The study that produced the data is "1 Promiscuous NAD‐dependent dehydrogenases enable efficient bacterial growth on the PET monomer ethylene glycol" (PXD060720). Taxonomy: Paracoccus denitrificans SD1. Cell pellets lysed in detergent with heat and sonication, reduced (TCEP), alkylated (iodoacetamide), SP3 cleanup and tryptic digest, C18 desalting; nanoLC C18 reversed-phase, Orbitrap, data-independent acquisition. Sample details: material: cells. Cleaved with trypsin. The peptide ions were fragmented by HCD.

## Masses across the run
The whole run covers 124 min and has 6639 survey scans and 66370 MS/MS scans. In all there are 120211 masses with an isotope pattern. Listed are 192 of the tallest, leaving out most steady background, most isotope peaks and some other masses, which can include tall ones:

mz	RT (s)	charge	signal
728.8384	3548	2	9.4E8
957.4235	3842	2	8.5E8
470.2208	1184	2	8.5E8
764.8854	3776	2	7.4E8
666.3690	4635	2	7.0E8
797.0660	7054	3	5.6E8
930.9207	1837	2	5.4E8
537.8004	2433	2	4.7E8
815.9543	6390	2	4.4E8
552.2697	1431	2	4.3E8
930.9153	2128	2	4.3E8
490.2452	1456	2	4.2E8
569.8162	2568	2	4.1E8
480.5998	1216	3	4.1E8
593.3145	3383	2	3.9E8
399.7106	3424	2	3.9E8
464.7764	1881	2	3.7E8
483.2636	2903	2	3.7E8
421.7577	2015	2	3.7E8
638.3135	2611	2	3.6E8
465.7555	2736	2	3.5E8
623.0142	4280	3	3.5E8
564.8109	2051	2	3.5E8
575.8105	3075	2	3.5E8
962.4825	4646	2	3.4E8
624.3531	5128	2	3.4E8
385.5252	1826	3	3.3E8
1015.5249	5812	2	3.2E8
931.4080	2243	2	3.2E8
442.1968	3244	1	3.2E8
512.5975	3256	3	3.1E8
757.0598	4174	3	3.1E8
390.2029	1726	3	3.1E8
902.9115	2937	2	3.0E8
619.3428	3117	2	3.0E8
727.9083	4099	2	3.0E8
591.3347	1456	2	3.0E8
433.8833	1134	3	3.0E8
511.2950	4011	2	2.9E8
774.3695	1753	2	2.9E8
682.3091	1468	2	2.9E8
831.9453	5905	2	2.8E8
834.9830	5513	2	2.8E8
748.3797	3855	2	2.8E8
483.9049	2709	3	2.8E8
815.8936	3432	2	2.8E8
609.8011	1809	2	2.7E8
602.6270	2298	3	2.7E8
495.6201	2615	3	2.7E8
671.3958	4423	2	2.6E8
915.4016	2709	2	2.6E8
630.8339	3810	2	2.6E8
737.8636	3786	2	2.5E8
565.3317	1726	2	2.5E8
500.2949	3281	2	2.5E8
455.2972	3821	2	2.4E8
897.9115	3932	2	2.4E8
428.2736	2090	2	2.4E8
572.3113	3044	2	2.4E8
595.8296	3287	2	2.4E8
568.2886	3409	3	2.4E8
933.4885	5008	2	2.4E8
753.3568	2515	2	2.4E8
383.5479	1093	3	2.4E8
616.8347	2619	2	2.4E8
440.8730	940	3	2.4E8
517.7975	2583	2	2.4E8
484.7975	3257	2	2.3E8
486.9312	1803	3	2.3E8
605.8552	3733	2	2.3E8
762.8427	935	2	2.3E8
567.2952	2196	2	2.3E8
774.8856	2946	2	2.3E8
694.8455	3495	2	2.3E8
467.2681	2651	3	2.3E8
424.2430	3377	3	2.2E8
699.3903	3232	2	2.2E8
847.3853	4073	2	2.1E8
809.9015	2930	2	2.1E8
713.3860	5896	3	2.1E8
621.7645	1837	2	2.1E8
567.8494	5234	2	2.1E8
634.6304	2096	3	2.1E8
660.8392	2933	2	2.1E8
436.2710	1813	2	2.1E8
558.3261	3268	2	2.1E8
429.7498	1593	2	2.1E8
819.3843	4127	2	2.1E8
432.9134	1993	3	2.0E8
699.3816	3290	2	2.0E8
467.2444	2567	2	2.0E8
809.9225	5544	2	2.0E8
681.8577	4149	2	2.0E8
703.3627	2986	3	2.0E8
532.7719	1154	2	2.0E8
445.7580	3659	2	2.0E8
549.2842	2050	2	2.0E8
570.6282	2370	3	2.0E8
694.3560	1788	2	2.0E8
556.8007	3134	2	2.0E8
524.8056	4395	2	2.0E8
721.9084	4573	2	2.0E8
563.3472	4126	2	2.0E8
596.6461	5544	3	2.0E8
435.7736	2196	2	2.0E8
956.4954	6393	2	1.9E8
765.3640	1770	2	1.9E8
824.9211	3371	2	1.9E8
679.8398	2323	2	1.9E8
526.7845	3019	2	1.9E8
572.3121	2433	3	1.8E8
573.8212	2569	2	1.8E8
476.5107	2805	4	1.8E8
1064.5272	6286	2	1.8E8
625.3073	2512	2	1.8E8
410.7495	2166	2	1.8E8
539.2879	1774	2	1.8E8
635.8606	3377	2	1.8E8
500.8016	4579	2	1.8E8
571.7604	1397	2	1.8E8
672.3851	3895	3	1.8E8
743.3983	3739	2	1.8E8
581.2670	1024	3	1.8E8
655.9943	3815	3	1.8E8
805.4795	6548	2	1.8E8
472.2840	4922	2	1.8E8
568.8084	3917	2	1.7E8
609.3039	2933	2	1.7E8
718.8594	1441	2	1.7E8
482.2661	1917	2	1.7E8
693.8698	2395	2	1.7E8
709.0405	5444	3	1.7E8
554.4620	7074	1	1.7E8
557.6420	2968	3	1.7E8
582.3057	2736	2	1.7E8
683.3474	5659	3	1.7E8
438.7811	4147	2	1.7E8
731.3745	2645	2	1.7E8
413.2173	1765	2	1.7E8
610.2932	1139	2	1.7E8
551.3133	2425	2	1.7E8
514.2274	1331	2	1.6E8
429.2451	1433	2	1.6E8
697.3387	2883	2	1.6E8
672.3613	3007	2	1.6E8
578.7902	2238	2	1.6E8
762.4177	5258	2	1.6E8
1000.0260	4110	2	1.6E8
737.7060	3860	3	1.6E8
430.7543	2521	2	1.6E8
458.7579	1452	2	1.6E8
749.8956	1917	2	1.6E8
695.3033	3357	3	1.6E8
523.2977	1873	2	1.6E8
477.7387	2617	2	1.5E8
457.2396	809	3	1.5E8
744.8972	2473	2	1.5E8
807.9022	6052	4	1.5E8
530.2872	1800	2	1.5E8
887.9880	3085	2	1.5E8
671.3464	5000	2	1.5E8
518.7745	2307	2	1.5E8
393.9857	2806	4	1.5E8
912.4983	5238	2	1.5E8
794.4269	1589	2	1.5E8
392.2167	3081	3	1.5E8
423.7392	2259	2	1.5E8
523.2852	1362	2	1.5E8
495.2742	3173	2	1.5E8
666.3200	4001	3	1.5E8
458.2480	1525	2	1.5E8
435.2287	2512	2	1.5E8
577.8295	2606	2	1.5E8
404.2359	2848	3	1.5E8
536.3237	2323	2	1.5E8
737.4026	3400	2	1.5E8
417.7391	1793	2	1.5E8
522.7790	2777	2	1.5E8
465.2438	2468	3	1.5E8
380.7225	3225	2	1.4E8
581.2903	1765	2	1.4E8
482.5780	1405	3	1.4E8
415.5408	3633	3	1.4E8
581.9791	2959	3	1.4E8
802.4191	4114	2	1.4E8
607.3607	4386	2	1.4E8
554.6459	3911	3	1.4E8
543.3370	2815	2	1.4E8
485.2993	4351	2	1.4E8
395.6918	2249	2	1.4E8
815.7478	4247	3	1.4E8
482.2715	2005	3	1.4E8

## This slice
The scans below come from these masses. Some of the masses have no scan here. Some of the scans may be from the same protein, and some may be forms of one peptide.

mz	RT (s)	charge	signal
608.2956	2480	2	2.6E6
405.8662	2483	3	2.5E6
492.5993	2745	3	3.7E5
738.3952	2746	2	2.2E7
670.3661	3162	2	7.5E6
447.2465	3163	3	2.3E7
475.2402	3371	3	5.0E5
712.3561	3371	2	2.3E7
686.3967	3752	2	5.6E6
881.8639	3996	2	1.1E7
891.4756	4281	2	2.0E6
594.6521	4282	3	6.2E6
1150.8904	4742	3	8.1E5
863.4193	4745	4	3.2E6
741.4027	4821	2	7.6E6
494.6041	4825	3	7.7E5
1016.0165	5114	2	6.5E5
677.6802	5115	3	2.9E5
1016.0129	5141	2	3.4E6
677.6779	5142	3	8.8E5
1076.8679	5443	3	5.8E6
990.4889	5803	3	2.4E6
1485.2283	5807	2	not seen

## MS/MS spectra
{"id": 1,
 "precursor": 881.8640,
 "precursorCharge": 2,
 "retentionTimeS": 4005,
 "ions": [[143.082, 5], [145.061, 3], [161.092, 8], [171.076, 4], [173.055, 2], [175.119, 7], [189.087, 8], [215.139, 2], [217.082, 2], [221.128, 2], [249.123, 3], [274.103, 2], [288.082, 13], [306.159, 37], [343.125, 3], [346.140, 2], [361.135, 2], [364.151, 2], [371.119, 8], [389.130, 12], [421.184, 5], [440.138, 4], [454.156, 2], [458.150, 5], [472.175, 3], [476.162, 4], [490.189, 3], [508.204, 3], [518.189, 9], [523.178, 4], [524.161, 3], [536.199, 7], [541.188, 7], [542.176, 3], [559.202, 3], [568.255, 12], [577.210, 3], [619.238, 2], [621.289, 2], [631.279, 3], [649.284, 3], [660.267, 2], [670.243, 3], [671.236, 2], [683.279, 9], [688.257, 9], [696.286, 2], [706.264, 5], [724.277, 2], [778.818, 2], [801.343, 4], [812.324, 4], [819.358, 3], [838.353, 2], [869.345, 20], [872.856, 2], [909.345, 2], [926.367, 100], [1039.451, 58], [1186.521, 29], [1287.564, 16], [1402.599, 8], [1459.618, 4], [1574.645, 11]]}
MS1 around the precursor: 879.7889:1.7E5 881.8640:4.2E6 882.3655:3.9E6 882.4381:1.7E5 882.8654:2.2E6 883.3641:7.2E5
Candidate: STN(+0.98)GDTFLGGEDFDMR, probability 0.99
Protein: Chaperone protein DnaK (dnaK, A1B4E9)
Peak assignments: 145.061 is internal N(+0.98)G-CO, 161.092 is a2, 171.076 is b2-H2O, 173.055 is internal N(+0.98)G, 175.119 is y1, 189.087 is b2, 217.082 is internal TN(+0.98), 221.128 is internal TF-CO, 249.123 is internal TF, 274.103 is internal TN(+0.98)G, 288.082 is internal N(+0.98)GD, 306.159 is y2, 343.125 is b4-H2O, 346.140 is internal DTF-H2O, 361.135 is b4, 364.151 is internal DTF, 389.130 is internal TN(+0.98)GD, 421.184 is y3, 458.150 is b5-H2O, 476.162 is b5, 559.202 is b6-H2O, 568.255 is y4, 577.210 is b6, 683.279 is y5, 696.286 is a7, 706.264 is b7-H2O, 724.277 is b7, 778.818 is y14-H2O++, 812.324 is y6, 819.358 is b8-H2O, 838.353 is y15++, 869.345 is y7, 872.856 is prec-H2O++, 909.345 is y8-NH3, 926.367 is y8, 1039.451 is y9, 1186.521 is y10, 1287.564 is y11, 1402.599 is y12, 1459.618 is y13, 1574.645 is y14

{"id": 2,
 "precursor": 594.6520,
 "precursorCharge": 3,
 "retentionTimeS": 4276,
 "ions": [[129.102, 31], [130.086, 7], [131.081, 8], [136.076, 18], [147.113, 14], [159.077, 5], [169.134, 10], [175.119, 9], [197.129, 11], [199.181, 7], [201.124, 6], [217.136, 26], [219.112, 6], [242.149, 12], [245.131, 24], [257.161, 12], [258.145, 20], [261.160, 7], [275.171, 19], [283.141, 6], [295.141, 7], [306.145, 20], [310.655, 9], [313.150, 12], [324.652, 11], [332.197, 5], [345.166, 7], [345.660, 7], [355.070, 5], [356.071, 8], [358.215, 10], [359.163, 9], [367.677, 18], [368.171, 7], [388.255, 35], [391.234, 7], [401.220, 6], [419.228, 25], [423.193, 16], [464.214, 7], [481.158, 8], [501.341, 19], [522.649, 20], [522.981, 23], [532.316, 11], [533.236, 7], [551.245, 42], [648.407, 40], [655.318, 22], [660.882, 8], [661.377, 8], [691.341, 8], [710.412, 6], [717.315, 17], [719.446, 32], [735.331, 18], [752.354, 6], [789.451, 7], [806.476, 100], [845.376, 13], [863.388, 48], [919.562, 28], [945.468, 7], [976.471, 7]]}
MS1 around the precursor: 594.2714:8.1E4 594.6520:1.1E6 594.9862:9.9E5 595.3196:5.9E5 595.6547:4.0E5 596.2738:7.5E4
Candidate: GDKYSPSQISAFILQK, probability 0.99
Protein: Chaperone protein DnaK (dnaK, A1B4E9)
Peak assignments: 129.102 is y1-H2O, 130.086 is y1-NH3, 131.081 is internal SA-CO, 136.076 is immonium Y, 147.113 is y1, 159.077 is internal SA, 201.124 is internal IS, 219.112 is internal AF, 242.149 is internal QI, 257.161 is y2-H2O, 258.145 is y2-NH3, 261.160 is internal FI, 275.171 is y2, 283.141 is b3-H2O, 295.141 is internal PSQ-H2O, 306.145 is internal SAF, 313.150 is internal PSQ, 324.652 is b6++, 332.197 is internal AFI, 359.163 is b7-H2O++, 368.171 is b7++, 388.255 is y3, 419.228 is internal ISAF, 423.193 is b8-H2O++, 464.214 is b4, 501.341 is y4, 533.236 is b5-H2O, 551.245 is b5, 648.407 is y5, 717.315 is b7-H2O, 719.446 is y6, 735.331 is b7, 789.451 is y7-NH3, 806.476 is y7, 845.376 is b8-H2O, 863.388 is b8, 919.562 is y8, 976.471 is b9

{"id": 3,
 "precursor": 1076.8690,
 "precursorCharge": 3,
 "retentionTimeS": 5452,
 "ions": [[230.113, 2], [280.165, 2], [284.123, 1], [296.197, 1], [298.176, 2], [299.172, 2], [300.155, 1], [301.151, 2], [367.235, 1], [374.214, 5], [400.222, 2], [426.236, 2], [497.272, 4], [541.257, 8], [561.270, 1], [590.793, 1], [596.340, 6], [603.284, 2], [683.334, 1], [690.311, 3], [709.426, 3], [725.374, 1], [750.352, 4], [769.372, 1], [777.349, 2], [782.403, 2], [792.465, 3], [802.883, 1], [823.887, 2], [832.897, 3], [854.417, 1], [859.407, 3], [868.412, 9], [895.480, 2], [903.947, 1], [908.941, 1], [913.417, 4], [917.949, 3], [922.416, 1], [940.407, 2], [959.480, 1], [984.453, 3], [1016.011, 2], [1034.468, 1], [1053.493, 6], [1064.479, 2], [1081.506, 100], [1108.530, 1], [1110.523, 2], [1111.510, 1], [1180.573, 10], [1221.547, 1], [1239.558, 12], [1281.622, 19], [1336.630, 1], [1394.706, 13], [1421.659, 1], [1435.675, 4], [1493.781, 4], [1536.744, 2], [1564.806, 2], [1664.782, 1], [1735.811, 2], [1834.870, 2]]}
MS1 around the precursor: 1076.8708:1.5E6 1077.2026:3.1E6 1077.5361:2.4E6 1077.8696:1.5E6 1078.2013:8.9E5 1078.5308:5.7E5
Candidate: MKETAESYLGEPVTQAVITVPAYFNDAQR, probability 0.99
Protein: Chaperone protein DnaK (dnaK, A1B4E9)
Peak assignments: 230.113 is internal TQ, 280.165 is internal PVT-H2O, 284.123 is internal GEP, 298.176 is internal PVT, 299.172 is internal QAV, 300.155 is internal LGE, 301.151 is internal TQA, 374.214 is y3, 400.222 is internal VTQA, 426.236 is internal PVTQ, 497.272 is internal PVTQA, 541.257 is y9++, 561.270 is b5, 590.793 is y10++, 596.340 is internal PVTQAV, 603.284 is y5, 690.311 is b6, 750.352 is y6, 777.349 is b7, 823.887 is b15-H2O++, 832.897 is b15++, 859.407 is b16-H2O++, 868.412 is b16++, 908.941 is b17-H2O++, 913.417 is y7, 917.949 is b17++, 940.407 is b8, 984.453 is y8, 1016.011 is b19-H2O++, 1053.493 is b9, 1064.479 is y9-NH3, 1081.506 is y9, 1110.523 is b10, 1180.573 is y10, 1221.547 is b11-H2O, 1239.558 is b11, 1281.622 is y11, 1394.706 is y12, 1435.675 is b13, 1493.781 is y13, 1564.806 is y14, 1664.782 is b15, 1735.811 is b16

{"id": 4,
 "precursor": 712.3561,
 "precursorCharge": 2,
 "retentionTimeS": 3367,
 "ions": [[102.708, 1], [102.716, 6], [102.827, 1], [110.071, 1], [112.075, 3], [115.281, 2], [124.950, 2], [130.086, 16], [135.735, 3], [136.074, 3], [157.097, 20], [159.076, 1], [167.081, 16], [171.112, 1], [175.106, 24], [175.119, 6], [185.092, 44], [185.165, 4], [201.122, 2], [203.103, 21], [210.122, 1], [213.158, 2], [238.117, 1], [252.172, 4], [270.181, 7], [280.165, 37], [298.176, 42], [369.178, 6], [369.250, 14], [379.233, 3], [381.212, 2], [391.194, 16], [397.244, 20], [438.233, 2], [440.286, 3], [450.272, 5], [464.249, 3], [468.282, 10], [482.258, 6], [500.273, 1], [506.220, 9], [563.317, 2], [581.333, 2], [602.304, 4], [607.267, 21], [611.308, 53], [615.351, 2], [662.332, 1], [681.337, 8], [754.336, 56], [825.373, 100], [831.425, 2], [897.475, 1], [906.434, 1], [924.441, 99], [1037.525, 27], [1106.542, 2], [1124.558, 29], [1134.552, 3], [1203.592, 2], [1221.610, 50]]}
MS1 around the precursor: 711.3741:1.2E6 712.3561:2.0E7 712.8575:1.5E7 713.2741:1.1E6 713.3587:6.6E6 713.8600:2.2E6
Candidate: TTPSIVAFTDSER, probability 0.99
Protein: Chaperone protein DnaK (dnaK, A1B4E9)
Peak assignments: 171.112 is internal VA, 175.106 is a2, 175.119 is y1, 185.092 is b2-H2O, 185.165 is internal IV-CO, 201.122 is internal SI, 203.103 is b2, 213.158 is internal IV, 280.165 is internal PSI-H2O, 298.176 is internal PSI, 369.178 is b4-H2O, 391.194 is y3, 397.244 is internal PSIV, 468.282 is internal PSIVA, 482.258 is b5-H2O, 500.273 is b5, 506.220 is y4, 581.333 is b6-H2O, 602.304 is y11-H2O++, 607.267 is y5, 611.308 is y11++, 615.351 is internal PSIVAF, 754.336 is y6, 825.373 is y7, 906.434 is y8-H2O, 924.441 is y8, 1037.525 is y9, 1106.542 is y10-H2O, 1124.558 is y10, 1203.592 is y11-H2O, 1221.610 is y11

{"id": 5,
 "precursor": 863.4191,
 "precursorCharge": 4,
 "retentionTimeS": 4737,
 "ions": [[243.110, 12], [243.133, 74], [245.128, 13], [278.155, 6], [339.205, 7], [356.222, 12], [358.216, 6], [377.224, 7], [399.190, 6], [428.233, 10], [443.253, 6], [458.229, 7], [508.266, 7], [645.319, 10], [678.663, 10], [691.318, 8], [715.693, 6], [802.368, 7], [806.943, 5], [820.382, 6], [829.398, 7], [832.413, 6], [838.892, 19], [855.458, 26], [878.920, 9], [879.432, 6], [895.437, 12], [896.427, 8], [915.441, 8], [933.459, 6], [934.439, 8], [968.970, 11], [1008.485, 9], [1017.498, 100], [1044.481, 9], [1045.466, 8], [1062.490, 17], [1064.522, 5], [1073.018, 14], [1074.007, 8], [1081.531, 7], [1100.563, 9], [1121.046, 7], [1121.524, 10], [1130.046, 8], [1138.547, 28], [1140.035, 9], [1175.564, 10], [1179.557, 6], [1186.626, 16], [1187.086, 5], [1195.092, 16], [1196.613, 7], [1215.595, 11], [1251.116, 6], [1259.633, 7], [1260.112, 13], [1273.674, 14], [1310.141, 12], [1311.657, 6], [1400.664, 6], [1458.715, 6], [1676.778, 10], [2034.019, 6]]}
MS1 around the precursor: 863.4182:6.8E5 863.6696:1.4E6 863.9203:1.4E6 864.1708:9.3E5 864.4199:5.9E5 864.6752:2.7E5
Candidate: IELSSSSQTEINQPFISMDKDSGTPLHMVMK, probability 0.99
Protein: Chaperone protein DnaK (dnaK, A1B4E9)
Peak assignments: 243.110 is internal NQ, 243.133 is b2, 245.128 is internal PF, 278.155 is y2, 356.222 is b3, 358.216 is internal PFI, 377.224 is y3, 428.233 is y7++, 443.253 is b4, 458.229 is internal TEIN, 508.266 is y4, 645.319 is y5, 678.663 is y18+++, 691.318 is internal PFISMD, 832.413 is b8, 838.892 is y15++, 855.458 is y7, 895.437 is y16++, 915.441 is b9-H2O, 933.459 is b9, 968.970 is y17++, 1008.485 is y18-H2O++, 1017.498 is y18++, 1044.481 is b10-H2O, 1045.466 is b10-NH3, 1062.490 is b10, 1073.018 is y19-NH3++, 1081.531 is y19++, 1100.563 is y10, 1130.046 is y20-NH3++, 1138.547 is y20++, 1175.564 is b11, 1195.092 is y21++, 1215.595 is y11, 1251.116 is y22-NH3++, 1259.633 is y22++, 1310.141 is y23++, 1400.664 is b13-NH3, 1458.715 is y13, 1676.778 is y15, 2034.019 is y18

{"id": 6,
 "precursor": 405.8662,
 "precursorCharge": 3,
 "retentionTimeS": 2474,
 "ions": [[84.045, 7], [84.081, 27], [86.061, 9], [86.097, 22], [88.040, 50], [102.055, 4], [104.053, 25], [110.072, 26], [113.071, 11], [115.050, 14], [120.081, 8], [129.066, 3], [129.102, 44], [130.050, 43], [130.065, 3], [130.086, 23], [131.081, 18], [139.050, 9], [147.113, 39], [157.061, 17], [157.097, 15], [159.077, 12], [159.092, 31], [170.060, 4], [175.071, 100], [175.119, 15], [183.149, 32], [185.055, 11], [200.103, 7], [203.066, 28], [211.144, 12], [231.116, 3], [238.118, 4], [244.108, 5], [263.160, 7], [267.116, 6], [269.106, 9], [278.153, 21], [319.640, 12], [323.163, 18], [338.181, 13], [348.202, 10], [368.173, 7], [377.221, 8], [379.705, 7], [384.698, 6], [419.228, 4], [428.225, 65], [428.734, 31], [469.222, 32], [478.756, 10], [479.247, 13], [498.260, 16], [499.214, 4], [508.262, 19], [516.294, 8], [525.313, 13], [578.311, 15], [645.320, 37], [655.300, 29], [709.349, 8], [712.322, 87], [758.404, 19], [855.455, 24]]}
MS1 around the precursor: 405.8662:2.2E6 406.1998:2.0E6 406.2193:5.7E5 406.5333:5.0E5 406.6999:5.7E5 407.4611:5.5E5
Against scan 5, the neutral mass is about 2235.07 Da lighter. The peaks in common include scan 5's y2, y3, y4, y5 and y7.
Candidate: DSGTPLHMVMK, probability 0.99
Protein: Chaperone protein DnaK (dnaK, A1B4E9)
Peak assignments: 84.081 is immonium K-NH3, 86.097 is immonium L/I, 88.040 is a1, 104.053 is immonium M, 110.072 is immonium H, 129.102 is y1-H2O, 130.086 is y1-NH3, 131.081 is internal GT-CO, 147.113 is y1, 159.077 is internal GT, 175.071 is a2, 183.149 is internal PL-CO, 185.055 is b2-H2O, 203.066 is b2, 211.144 is internal PL, 231.116 is internal MV, 269.106 is internal HM, 278.153 is y2, 323.163 is y5++, 348.202 is internal PLH, 368.173 is internal HMV, 377.221 is y3, 379.705 is y6++, 478.756 is y8++, 498.260 is y9-H2O++, 499.214 is internal HMVM, 508.262 is y4, 578.311 is internal PLHMV, 645.320 is y5, 709.349 is internal PLHMVM, 758.404 is y6, 855.455 is y7

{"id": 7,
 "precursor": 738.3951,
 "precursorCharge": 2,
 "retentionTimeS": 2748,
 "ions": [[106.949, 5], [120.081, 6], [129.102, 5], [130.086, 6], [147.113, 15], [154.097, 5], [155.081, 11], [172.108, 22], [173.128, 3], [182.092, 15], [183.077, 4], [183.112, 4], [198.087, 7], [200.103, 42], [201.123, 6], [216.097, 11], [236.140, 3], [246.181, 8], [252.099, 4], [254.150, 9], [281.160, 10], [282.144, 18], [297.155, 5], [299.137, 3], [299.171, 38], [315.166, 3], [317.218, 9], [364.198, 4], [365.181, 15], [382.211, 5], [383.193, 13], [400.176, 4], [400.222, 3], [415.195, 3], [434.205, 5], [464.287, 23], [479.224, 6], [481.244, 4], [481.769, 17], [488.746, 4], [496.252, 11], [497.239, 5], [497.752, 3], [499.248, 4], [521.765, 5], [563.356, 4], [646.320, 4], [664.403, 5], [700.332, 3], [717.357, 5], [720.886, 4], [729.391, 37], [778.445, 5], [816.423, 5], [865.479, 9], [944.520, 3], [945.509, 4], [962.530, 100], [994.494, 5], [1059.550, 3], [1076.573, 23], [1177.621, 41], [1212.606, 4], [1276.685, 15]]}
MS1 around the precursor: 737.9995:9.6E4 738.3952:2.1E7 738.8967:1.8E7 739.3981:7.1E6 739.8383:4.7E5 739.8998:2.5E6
Candidate: QAVTNPSNTVFAVK, probability 0.99
Protein: Chaperone protein DnaK (dnaK, A1B4E9)
Peak assignments: 120.081 is immonium F, 129.102 is y1-H2O, 130.086 is y1-NH3, 147.113 is y1, 172.108 is a2, 173.128 is internal VT-CO, 182.092 is b2-H2O, 183.077 is b2-NH3, 183.112 is internal VT-H2O, 198.087 is internal TN-H2O, 200.103 is b2, 201.123 is internal VT, 216.097 is internal TN, 246.181 is y2, 281.160 is b3-H2O, 282.144 is b3-NH3, 297.155 is internal VTN-H2O, 299.137 is internal NPS, 299.171 is b3, 315.166 is internal VTN, 317.218 is y3, 382.211 is b4-H2O, 383.193 is b4-NH3, 400.222 is b4, 464.287 is y4, 481.769 is y9++, 496.252 is b5-H2O, 497.239 is b5-NH3, 499.248 is internal PSNTV, 563.356 is y5, 646.320 is internal PSNTVF, 664.403 is y6, 729.391 is prec-H2O++, 778.445 is y7, 865.479 is y8, 944.520 is y9-H2O, 945.509 is y9-NH3, 962.530 is y9, 994.494 is b10-H2O, 1059.550 is y10-NH3, 1076.573 is y10, 1177.621 is y11, 1212.606 is b12-H2O, 1276.685 is y12

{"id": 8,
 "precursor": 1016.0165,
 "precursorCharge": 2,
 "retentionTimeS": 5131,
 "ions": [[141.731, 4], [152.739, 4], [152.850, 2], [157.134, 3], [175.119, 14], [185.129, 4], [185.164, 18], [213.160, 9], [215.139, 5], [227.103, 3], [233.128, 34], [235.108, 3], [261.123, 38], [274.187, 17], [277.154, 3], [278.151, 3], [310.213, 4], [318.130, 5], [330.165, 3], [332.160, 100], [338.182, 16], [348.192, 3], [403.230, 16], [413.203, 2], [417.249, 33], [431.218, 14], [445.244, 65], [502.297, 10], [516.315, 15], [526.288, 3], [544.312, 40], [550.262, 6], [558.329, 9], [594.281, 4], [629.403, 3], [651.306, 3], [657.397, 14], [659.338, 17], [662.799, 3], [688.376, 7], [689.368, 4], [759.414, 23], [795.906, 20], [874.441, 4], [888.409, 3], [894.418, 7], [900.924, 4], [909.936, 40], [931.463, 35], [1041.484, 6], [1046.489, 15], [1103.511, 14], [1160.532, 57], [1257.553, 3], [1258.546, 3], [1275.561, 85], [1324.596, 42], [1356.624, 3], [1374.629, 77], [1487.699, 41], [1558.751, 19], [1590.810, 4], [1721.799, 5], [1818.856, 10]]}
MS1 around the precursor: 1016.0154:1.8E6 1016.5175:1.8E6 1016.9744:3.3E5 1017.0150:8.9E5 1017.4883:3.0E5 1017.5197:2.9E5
Candidate: LVPYAIVDGGN(+0.98)GDAWVEVR, probability 0.99
Protein: Chaperone protein DnaK (dnaK, A1B4E9)
Peak assignments: 157.134 is internal AI-CO, 175.119 is y1, 185.129 is internal AI, 185.164 is a2, 213.160 is b2, 233.128 is internal PY-CO, 235.108 is internal YA, 261.123 is internal PY, 274.187 is y2, 310.213 is b3, 332.160 is internal PYA, 348.192 is internal YAI, 403.230 is y3, 445.244 is internal PYAI, 502.297 is y4, 516.315 is a5, 544.312 is b5, 629.403 is a6, 657.397 is b6, 659.338 is internal PYAIVD, 688.376 is y5, 759.414 is y6, 874.441 is y7, 900.924 is y17-H2O++, 909.936 is y17++, 931.463 is y8, 1046.489 is y9, 1103.511 is y10, 1160.532 is y11, 1257.553 is y12-H2O, 1258.546 is y12-H2O isotope, 1275.561 is y12, 1356.624 is y13-H2O, 1374.629 is y13, 1487.699 is y14, 1558.751 is y15, 1721.799 is y16, 1818.856 is y17

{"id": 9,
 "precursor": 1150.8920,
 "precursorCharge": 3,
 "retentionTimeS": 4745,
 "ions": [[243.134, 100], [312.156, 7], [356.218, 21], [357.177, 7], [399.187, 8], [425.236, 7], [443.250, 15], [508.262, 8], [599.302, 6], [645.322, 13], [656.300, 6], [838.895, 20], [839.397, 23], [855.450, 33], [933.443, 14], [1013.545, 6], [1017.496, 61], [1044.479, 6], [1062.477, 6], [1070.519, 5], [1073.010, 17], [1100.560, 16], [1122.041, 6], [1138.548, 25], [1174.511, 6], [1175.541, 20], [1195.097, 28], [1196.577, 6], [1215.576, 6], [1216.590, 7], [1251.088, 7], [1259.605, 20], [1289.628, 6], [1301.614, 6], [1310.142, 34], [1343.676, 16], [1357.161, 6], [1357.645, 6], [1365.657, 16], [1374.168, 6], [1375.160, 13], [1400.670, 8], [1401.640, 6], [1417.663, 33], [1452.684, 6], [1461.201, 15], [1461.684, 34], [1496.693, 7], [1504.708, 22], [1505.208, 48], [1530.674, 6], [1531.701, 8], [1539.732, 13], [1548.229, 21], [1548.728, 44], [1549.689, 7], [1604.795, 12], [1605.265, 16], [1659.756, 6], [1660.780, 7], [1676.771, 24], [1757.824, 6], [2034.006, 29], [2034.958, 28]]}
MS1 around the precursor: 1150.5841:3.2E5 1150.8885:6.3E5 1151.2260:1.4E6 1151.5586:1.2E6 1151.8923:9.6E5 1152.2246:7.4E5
Same neutral mass as scan 5, in a different charge state and at about the same time. Recurring here: that scan's y15, y15++, y18, y18++, y20++, y21++, y22++ and y23++.
Candidate: IELSSSSQTEINQPFISMDKDSGTPLHMVMK, probability 0.99
Protein: Chaperone protein DnaK (dnaK, A1B4E9)
Peak assignments: 243.134 is b2, 356.218 is b3, 357.177 is internal EIN, 425.236 is b4-H2O, 443.250 is b4, 508.262 is y4, 599.302 is b6-H2O, 645.322 is y5, 838.895 is y15++, 839.397 is y15++ isotope, 855.450 is y7, 933.443 is b9, 1013.545 is y9, 1017.496 is y18++, 1044.479 is b10-H2O, 1062.477 is b10, 1073.010 is y19-NH3++, 1100.560 is y10, 1138.548 is y20++, 1195.097 is y21++, 1215.576 is y11, 1216.590 is y11 isotope, 1251.088 is y22-NH3++, 1259.605 is y22++, 1289.628 is b12, 1301.614 is y23-NH3++, 1310.142 is y23++, 1343.676 is y12, 1365.657 is y24-NH3++, 1374.168 is y24++, 1400.670 is b13-NH3, 1417.663 is b13, 1452.684 is y26-NH3++, 1461.201 is y26++, 1496.693 is b14-H2O, 1504.708 is y27++, 1505.208 is y27++ isotope, 1539.732 is y28-NH3++, 1548.229 is y28++, 1548.728 is y28++ isotope, 1604.795 is y29++, 1659.756 is y15-NH3, 1660.780 is y30-NH3++, 1676.771 is y15, 2034.006 is y18

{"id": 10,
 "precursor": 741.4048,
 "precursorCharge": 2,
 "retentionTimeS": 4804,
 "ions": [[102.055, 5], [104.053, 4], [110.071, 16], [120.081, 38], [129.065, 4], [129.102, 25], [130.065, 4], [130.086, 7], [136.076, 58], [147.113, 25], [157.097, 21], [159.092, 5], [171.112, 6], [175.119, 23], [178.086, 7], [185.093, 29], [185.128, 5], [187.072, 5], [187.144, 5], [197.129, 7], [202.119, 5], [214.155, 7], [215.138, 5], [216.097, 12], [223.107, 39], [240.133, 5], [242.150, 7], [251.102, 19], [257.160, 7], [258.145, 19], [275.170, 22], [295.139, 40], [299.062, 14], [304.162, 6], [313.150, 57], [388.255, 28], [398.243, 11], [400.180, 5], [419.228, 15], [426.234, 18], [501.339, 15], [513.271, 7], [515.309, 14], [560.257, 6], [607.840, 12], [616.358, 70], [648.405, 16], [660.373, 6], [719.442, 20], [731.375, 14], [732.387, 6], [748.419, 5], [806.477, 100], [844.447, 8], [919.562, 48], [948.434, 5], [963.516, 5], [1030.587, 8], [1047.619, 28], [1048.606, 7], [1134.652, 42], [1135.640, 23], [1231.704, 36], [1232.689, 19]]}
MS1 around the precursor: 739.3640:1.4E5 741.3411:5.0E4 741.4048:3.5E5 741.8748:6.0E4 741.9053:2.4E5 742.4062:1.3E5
Against scan 2, this peptide measures about 300.14 Da lighter. Recurring here: scan 2's y1, y2, y3, y4, y5, y6, y7 and y8. Shifted by that mass: that scan's b5 to 251.102 (b2 here).
Candidate: YSPSQISAFILQK, probability 0.99
Protein: Chaperone protein DnaK (dnaK, A1B4E9)
Peak assignments: 120.081 is immonium F, 129.102 is y1-H2O, 130.086 is y1-NH3, 136.076 is immonium Y, 147.113 is y1, 157.097 is internal SP-CO, 185.093 is internal SP, 214.155 is internal QI-CO, 216.097 is internal SQ, 223.107 is a2, 242.150 is internal QI, 251.102 is b2, 257.160 is y2-H2O, 258.145 is y2-NH3, 275.170 is y2, 295.139 is internal PSQ-H2O, 313.150 is internal PSQ, 388.255 is y3, 400.180 is internal SPSQ, 419.228 is internal ISAF, 426.234 is internal PSQI, 501.339 is y4, 515.309 is y9-H2O++, 607.840 is y11-NH3++, 616.358 is y11++, 648.405 is y5, 719.442 is y6, 806.477 is y7, 919.562 is y8, 1030.587 is y9-NH3, 1047.619 is y9, 1134.652 is y10, 1231.704 is y11

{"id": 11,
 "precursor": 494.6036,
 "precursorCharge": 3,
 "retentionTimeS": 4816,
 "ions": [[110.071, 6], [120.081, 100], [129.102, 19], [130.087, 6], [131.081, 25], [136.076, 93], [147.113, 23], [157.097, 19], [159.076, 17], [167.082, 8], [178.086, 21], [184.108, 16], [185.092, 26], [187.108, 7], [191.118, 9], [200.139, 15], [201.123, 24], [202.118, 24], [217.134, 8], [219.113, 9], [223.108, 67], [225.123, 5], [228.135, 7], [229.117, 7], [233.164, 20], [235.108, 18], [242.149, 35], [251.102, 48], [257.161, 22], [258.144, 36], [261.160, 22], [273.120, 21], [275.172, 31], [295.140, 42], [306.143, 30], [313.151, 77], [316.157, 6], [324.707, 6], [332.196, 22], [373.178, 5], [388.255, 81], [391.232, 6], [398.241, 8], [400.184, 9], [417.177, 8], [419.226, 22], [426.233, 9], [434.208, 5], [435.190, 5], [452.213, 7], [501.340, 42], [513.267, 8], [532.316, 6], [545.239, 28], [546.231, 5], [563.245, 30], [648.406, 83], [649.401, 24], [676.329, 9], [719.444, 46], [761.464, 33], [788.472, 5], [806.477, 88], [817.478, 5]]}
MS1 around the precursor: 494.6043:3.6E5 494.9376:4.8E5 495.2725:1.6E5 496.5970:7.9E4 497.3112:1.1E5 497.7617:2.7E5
Same neutral mass as scan 10, in a different charge state and at about the same time. Recurring here: that scan's b2, y1, y2, y3, y4, y5, y6 and y7.
Candidate: YSPSQISAFILQK, probability 0.99
Protein: Chaperone protein DnaK (dnaK, A1B4E9)
Peak assignments: 120.081 is immonium F, 129.102 is y1-H2O, 130.087 is y1-NH3, 131.081 is internal SA-CO, 136.076 is immonium Y, 147.113 is y1, 157.097 is internal SP-CO, 159.076 is internal SA, 167.082 is internal SP-H2O, 185.092 is internal SP, 191.118 is internal AF-CO, 201.123 is internal IS, 219.113 is internal AF, 223.108 is a2, 233.164 is internal FI-CO, 242.149 is internal QI, 251.102 is b2, 257.161 is y2-H2O, 258.144 is y2-NH3, 261.160 is internal FI, 275.172 is y2, 295.140 is internal PSQ-H2O, 306.143 is internal SAF, 313.151 is internal PSQ, 324.707 is y5++, 332.196 is internal AFI, 388.255 is y3, 400.184 is internal SPSQ, 417.177 is b4-H2O, 419.226 is internal ISAF, 426.233 is internal PSQI, 435.190 is b4, 501.340 is y4, 513.267 is internal PSQIS, 545.239 is b5-H2O, 563.245 is b5, 648.406 is y5, 676.329 is b6, 719.444 is y6, 788.472 is y7-H2O, 806.477 is y7

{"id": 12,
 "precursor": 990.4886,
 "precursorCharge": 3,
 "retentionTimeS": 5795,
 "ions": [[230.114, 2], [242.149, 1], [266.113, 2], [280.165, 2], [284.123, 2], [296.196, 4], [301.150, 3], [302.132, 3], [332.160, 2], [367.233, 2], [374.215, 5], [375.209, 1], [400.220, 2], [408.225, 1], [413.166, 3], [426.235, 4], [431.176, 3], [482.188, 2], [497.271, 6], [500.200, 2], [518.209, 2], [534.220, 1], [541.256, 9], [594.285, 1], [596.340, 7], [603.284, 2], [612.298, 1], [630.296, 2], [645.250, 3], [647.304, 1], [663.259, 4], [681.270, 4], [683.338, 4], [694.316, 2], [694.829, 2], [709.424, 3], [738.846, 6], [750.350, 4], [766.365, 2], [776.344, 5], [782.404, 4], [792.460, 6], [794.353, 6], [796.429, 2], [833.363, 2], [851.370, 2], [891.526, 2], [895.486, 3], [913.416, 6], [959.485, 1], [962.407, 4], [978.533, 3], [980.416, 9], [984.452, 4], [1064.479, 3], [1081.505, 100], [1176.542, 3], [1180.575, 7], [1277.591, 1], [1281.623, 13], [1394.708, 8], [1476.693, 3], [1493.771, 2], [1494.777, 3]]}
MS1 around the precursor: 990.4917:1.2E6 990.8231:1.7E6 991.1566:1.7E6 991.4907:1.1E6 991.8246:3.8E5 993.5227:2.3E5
Against scan 3, this peptide measures about 259.14 Da lighter. Recurring here: scan 3's y7, y8, y9, y9++, y10, y11, y12 and y13. Shifted by that mass: scan 3's b5 to 302.132 (b3 here), b6 to 431.176 (b4 here), b7 to 518.209 (b5 here), b8 to 681.270 (b6 here), b9 to 794.353 (b7 here).
Candidate: ETAESYLGEPVTQAVITVPAYFNDAQR, probability 0.99
Protein: Chaperone protein DnaK (dnaK, A1B4E9)
Peak assignments: 230.114 is internal TQ, 284.123 is b3-H2O, 301.150 is internal TQA, 302.132 is b3, 332.160 is internal PAY, 374.215 is y3, 400.220 is internal VTQA, 413.166 is b4-H2O, 426.235 is internal PVTQ, 431.176 is b4, 497.271 is internal PVTQA, 500.200 is b5-H2O, 518.209 is b5, 541.256 is y9++, 596.340 is internal PVTQAV, 603.284 is y5, 663.259 is b6-H2O, 681.270 is b6, 750.350 is y6, 766.365 is a7, 776.344 is b7-H2O, 794.353 is b7, 833.363 is b8-H2O, 851.370 is b8, 913.416 is y7, 962.407 is b9-H2O, 980.416 is b9, 984.452 is y8, 1064.479 is y9-NH3, 1081.505 is y9, 1176.542 is b11, 1180.575 is y10, 1277.591 is b12, 1281.623 is y11, 1394.708 is y12, 1476.693 is b14, 1493.771 is y13, 1494.777 is y13 isotope

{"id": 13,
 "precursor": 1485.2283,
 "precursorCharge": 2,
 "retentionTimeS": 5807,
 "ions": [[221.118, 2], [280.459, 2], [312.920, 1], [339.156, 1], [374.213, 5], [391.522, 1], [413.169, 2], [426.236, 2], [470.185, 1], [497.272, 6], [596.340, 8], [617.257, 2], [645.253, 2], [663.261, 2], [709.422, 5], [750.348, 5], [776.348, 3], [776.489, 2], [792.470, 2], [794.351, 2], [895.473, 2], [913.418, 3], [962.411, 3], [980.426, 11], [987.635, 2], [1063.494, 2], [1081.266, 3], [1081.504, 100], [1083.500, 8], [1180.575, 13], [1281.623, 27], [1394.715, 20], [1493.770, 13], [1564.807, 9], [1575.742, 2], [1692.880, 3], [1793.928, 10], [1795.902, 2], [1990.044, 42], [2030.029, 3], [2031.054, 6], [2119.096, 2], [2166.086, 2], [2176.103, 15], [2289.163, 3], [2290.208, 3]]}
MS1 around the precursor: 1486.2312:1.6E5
Same neutral mass as scan 12, at another charge and at about the same time. Shared peaks include that scan's y3, y6, y7, y9, y10, y11, y12 and y13.
Candidate: ETAESYLGEPVTQAVITVPAYFNDAQR, probability 0.99
Protein: Chaperone protein DnaK (dnaK, A1B4E9)
Peak assignments: 374.213 is y3, 413.169 is b4-H2O, 426.236 is internal PVTQ, 497.272 is internal PVTQA, 596.340 is internal PVTQAV, 663.261 is b6-H2O, 750.348 is y6, 776.348 is b7-H2O, 794.351 is b7, 913.418 is y7, 962.411 is b9-H2O, 980.426 is b9, 1063.494 is y9-H2O, 1081.504 is y9, 1180.575 is y10, 1281.623 is y11, 1394.715 is y12, 1493.770 is y13, 1564.807 is y14, 1575.742 is b15, 1692.880 is y15, 1793.928 is y16, 1990.044 is y18, 2119.096 is y19, 2176.103 is y20, 2289.163 is y21

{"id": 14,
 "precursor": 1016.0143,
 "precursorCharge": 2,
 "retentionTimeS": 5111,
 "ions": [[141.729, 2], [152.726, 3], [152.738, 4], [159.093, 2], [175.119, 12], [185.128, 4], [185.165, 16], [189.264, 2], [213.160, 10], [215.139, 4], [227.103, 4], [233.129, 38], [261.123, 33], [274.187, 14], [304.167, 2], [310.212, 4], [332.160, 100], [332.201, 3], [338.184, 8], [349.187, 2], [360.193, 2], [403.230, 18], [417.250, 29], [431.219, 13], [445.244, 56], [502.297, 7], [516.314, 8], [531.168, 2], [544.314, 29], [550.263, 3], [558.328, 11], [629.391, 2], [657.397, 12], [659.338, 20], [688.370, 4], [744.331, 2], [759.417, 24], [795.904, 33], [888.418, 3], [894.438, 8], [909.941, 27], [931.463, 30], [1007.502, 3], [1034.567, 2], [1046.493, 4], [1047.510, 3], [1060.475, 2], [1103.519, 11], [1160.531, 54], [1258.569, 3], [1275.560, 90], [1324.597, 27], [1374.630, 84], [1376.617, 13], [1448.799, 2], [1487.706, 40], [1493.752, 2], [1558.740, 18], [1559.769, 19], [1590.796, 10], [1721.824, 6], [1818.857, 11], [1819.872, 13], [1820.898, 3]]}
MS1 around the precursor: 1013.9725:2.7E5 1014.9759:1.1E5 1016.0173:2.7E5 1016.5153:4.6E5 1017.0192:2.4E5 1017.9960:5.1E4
The same precursor as scan 8 and at about the same time. Shared peaks include that scan's y11, y12, y13, y14, y15, y16, y17 and y17++.
Candidate: LVPYAIVDGGN(+0.98)GDAWVEVR, probability 0.99
Protein: Chaperone protein DnaK (dnaK, A1B4E9)
Peak assignments: 159.093 is immonium W, 175.119 is y1, 185.128 is internal AI, 185.165 is a2, 213.160 is b2, 233.129 is internal PY-CO, 261.123 is internal PY, 274.187 is y2, 310.212 is b3, 332.160 is internal PYA, 360.193 is internal VPY, 403.230 is y3, 445.244 is internal PYAI, 502.297 is y4, 516.314 is a5, 544.314 is b5, 657.397 is b6, 659.338 is internal PYAIVD, 688.370 is y5, 759.417 is y6, 909.941 is y17++, 931.463 is y8, 1007.502 is prec-NH3++, 1046.493 is y9, 1103.519 is y10, 1160.531 is y11, 1275.560 is y12, 1374.630 is y13, 1487.706 is y14, 1558.740 is y15, 1721.824 is y16, 1818.857 is y17, 1819.872 is y17 isotope

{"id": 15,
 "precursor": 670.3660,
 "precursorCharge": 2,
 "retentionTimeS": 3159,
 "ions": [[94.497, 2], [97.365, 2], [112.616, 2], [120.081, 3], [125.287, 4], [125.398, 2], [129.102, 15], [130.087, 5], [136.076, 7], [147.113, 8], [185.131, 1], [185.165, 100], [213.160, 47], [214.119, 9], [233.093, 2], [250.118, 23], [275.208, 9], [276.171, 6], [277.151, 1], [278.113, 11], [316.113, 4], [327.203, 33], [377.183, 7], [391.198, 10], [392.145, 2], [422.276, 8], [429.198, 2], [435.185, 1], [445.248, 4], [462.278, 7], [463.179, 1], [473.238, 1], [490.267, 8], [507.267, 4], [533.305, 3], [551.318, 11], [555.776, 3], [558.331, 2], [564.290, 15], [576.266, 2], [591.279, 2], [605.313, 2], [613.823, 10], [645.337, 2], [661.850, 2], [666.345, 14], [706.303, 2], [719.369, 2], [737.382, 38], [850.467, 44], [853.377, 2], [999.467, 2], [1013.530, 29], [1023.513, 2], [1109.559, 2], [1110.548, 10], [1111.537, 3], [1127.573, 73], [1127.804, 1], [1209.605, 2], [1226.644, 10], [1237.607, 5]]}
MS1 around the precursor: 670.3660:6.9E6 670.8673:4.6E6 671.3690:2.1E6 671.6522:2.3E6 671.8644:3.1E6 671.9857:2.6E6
Candidate: IVNYLADEFKK, probability 0.99
Protein: Chaperone protein DnaK (dnaK, A1B4E9)
Peak assignments: 120.081 is immonium F, 129.102 is y1-H2O, 130.087 is y1-NH3, 136.076 is immonium Y, 147.113 is y1, 185.165 is a2, 213.160 is b2, 214.119 is internal VN, 250.118 is internal NY-CO, 275.208 is y2, 276.171 is internal FK, 278.113 is internal NY, 316.113 is internal ADE, 327.203 is b3, 377.183 is internal VNY, 391.198 is internal NYL, 392.145 is internal DEF, 422.276 is y3, 429.198 is internal LADE, 463.179 is internal ADEF, 473.238 is b4-NH3, 490.267 is b4, 507.267 is y8++, 533.305 is y4-H2O, 551.318 is y4, 555.776 is y9-NH3++, 564.290 is y9++, 605.313 is y10-NH3++, 613.823 is y10++, 661.850 is prec-NH3++, 666.345 is y5, 719.369 is y6-H2O, 737.382 is y6, 850.467 is y7, 1013.530 is y8, 1109.559 is y9-H2O, 1110.548 is y9-NH3, 1127.573 is y9, 1209.605 is y10-NH3, 1226.644 is y10

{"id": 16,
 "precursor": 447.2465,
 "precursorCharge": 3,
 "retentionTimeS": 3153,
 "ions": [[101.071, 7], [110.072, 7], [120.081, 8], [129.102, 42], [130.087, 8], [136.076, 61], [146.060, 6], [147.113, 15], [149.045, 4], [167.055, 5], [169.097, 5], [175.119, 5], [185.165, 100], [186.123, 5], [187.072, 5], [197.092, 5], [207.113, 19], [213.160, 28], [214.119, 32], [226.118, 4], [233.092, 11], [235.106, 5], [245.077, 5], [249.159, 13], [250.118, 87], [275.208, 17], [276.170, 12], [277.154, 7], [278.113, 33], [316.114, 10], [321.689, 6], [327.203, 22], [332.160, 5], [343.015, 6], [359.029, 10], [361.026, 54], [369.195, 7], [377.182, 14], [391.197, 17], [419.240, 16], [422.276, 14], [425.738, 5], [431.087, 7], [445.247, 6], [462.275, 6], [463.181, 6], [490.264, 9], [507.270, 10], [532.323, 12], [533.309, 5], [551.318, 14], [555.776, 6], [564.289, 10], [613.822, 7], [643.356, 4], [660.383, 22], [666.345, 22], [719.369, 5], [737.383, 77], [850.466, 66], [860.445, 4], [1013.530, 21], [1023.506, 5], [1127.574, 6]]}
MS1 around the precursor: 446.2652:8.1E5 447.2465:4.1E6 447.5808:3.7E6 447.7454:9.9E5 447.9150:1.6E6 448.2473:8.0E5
The same neutral mass as scan 15, at another charge and at about the same time. Recurring here: that scan's y5, y6, y7, y8, y8++, y9, y9++ and y10++.
Candidate: IVNYLADEFKK, probability 0.99
Protein: Chaperone protein DnaK (dnaK, A1B4E9)
Peak assignments: 120.081 is immonium F, 129.102 is y1-H2O, 130.087 is y1-NH3, 136.076 is immonium Y, 147.113 is y1, 185.165 is a2, 186.123 is internal VN-CO, 187.072 is internal AD, 213.160 is b2, 214.119 is internal VN, 245.077 is internal DE, 249.159 is internal YL-CO, 250.118 is internal NY-CO, 275.208 is y2, 276.170 is internal FK, 277.154 is internal YL, 278.113 is internal NY, 316.114 is internal ADE, 327.203 is b3, 369.195 is y6++, 377.182 is internal VNY, 391.197 is internal NYL, 422.276 is y3, 425.738 is y7++, 463.181 is internal ADEF, 490.264 is b4, 507.270 is y8++, 533.309 is y4-H2O, 551.318 is y4, 555.776 is y9-NH3++, 564.289 is y9++, 613.822 is y10++, 666.345 is y5, 719.369 is y6-H2O, 737.383 is y6, 850.466 is y7, 1013.530 is y8, 1127.574 is y9

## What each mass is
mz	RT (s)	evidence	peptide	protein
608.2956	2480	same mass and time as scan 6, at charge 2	DSGTPLHMVMK	dnaK
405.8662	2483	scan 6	DSGTPLHMVMK	dnaK
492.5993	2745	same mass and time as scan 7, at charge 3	QAVTNPSNTVFAVK	dnaK
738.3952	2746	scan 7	QAVTNPSNTVFAVK	dnaK
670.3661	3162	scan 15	IVNYLADEFKK	dnaK
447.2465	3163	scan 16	IVNYLADEFKK	dnaK
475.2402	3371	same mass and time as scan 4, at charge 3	TTPSIVAFTDSER	dnaK
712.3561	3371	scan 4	TTPSIVAFTDSER	dnaK
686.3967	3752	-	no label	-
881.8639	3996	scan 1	STN(+0.98)GDTFLGGEDFDMR	dnaK
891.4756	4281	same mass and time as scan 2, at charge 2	GDKYSPSQISAFILQK	dnaK
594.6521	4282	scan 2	GDKYSPSQISAFILQK	dnaK
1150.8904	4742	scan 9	IELSSSSQTEINQPFISMDKDSGTPLHMVMK	dnaK
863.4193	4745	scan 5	IELSSSSQTEINQPFISMDKDSGTPLHMVMK	dnaK
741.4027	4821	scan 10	YSPSQISAFILQK	dnaK
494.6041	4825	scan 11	YSPSQISAFILQK	dnaK
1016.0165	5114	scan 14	LVPYAIVDGGN(+0.98)GDAWVEVR	dnaK
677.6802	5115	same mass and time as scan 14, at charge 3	LVPYAIVDGGN(+0.98)GDAWVEVR	dnaK
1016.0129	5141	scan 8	LVPYAIVDGGN(+0.98)GDAWVEVR	dnaK
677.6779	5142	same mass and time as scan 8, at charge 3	LVPYAIVDGGN(+0.98)GDAWVEVR	dnaK
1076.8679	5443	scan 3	MKETAESYLGEPVTQAVITVPAYFNDAQR	dnaK
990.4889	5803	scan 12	ETAESYLGEPVTQAVITVPAYFNDAQR	dnaK
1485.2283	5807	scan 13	ETAESYLGEPVTQAVITVPAYFNDAQR	dnaK

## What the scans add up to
- Scans 1, 2, 3, 4, 5, 6, 7, 8, 9, 10, 11, 12, 13, 14, 15 and 16: 11 peptides of Chaperone protein DnaK (dnaK, A1B4E9). These scans cover residues 35-47, 56-69, 87-150, 214-240 and 265-295 of its 638 residues.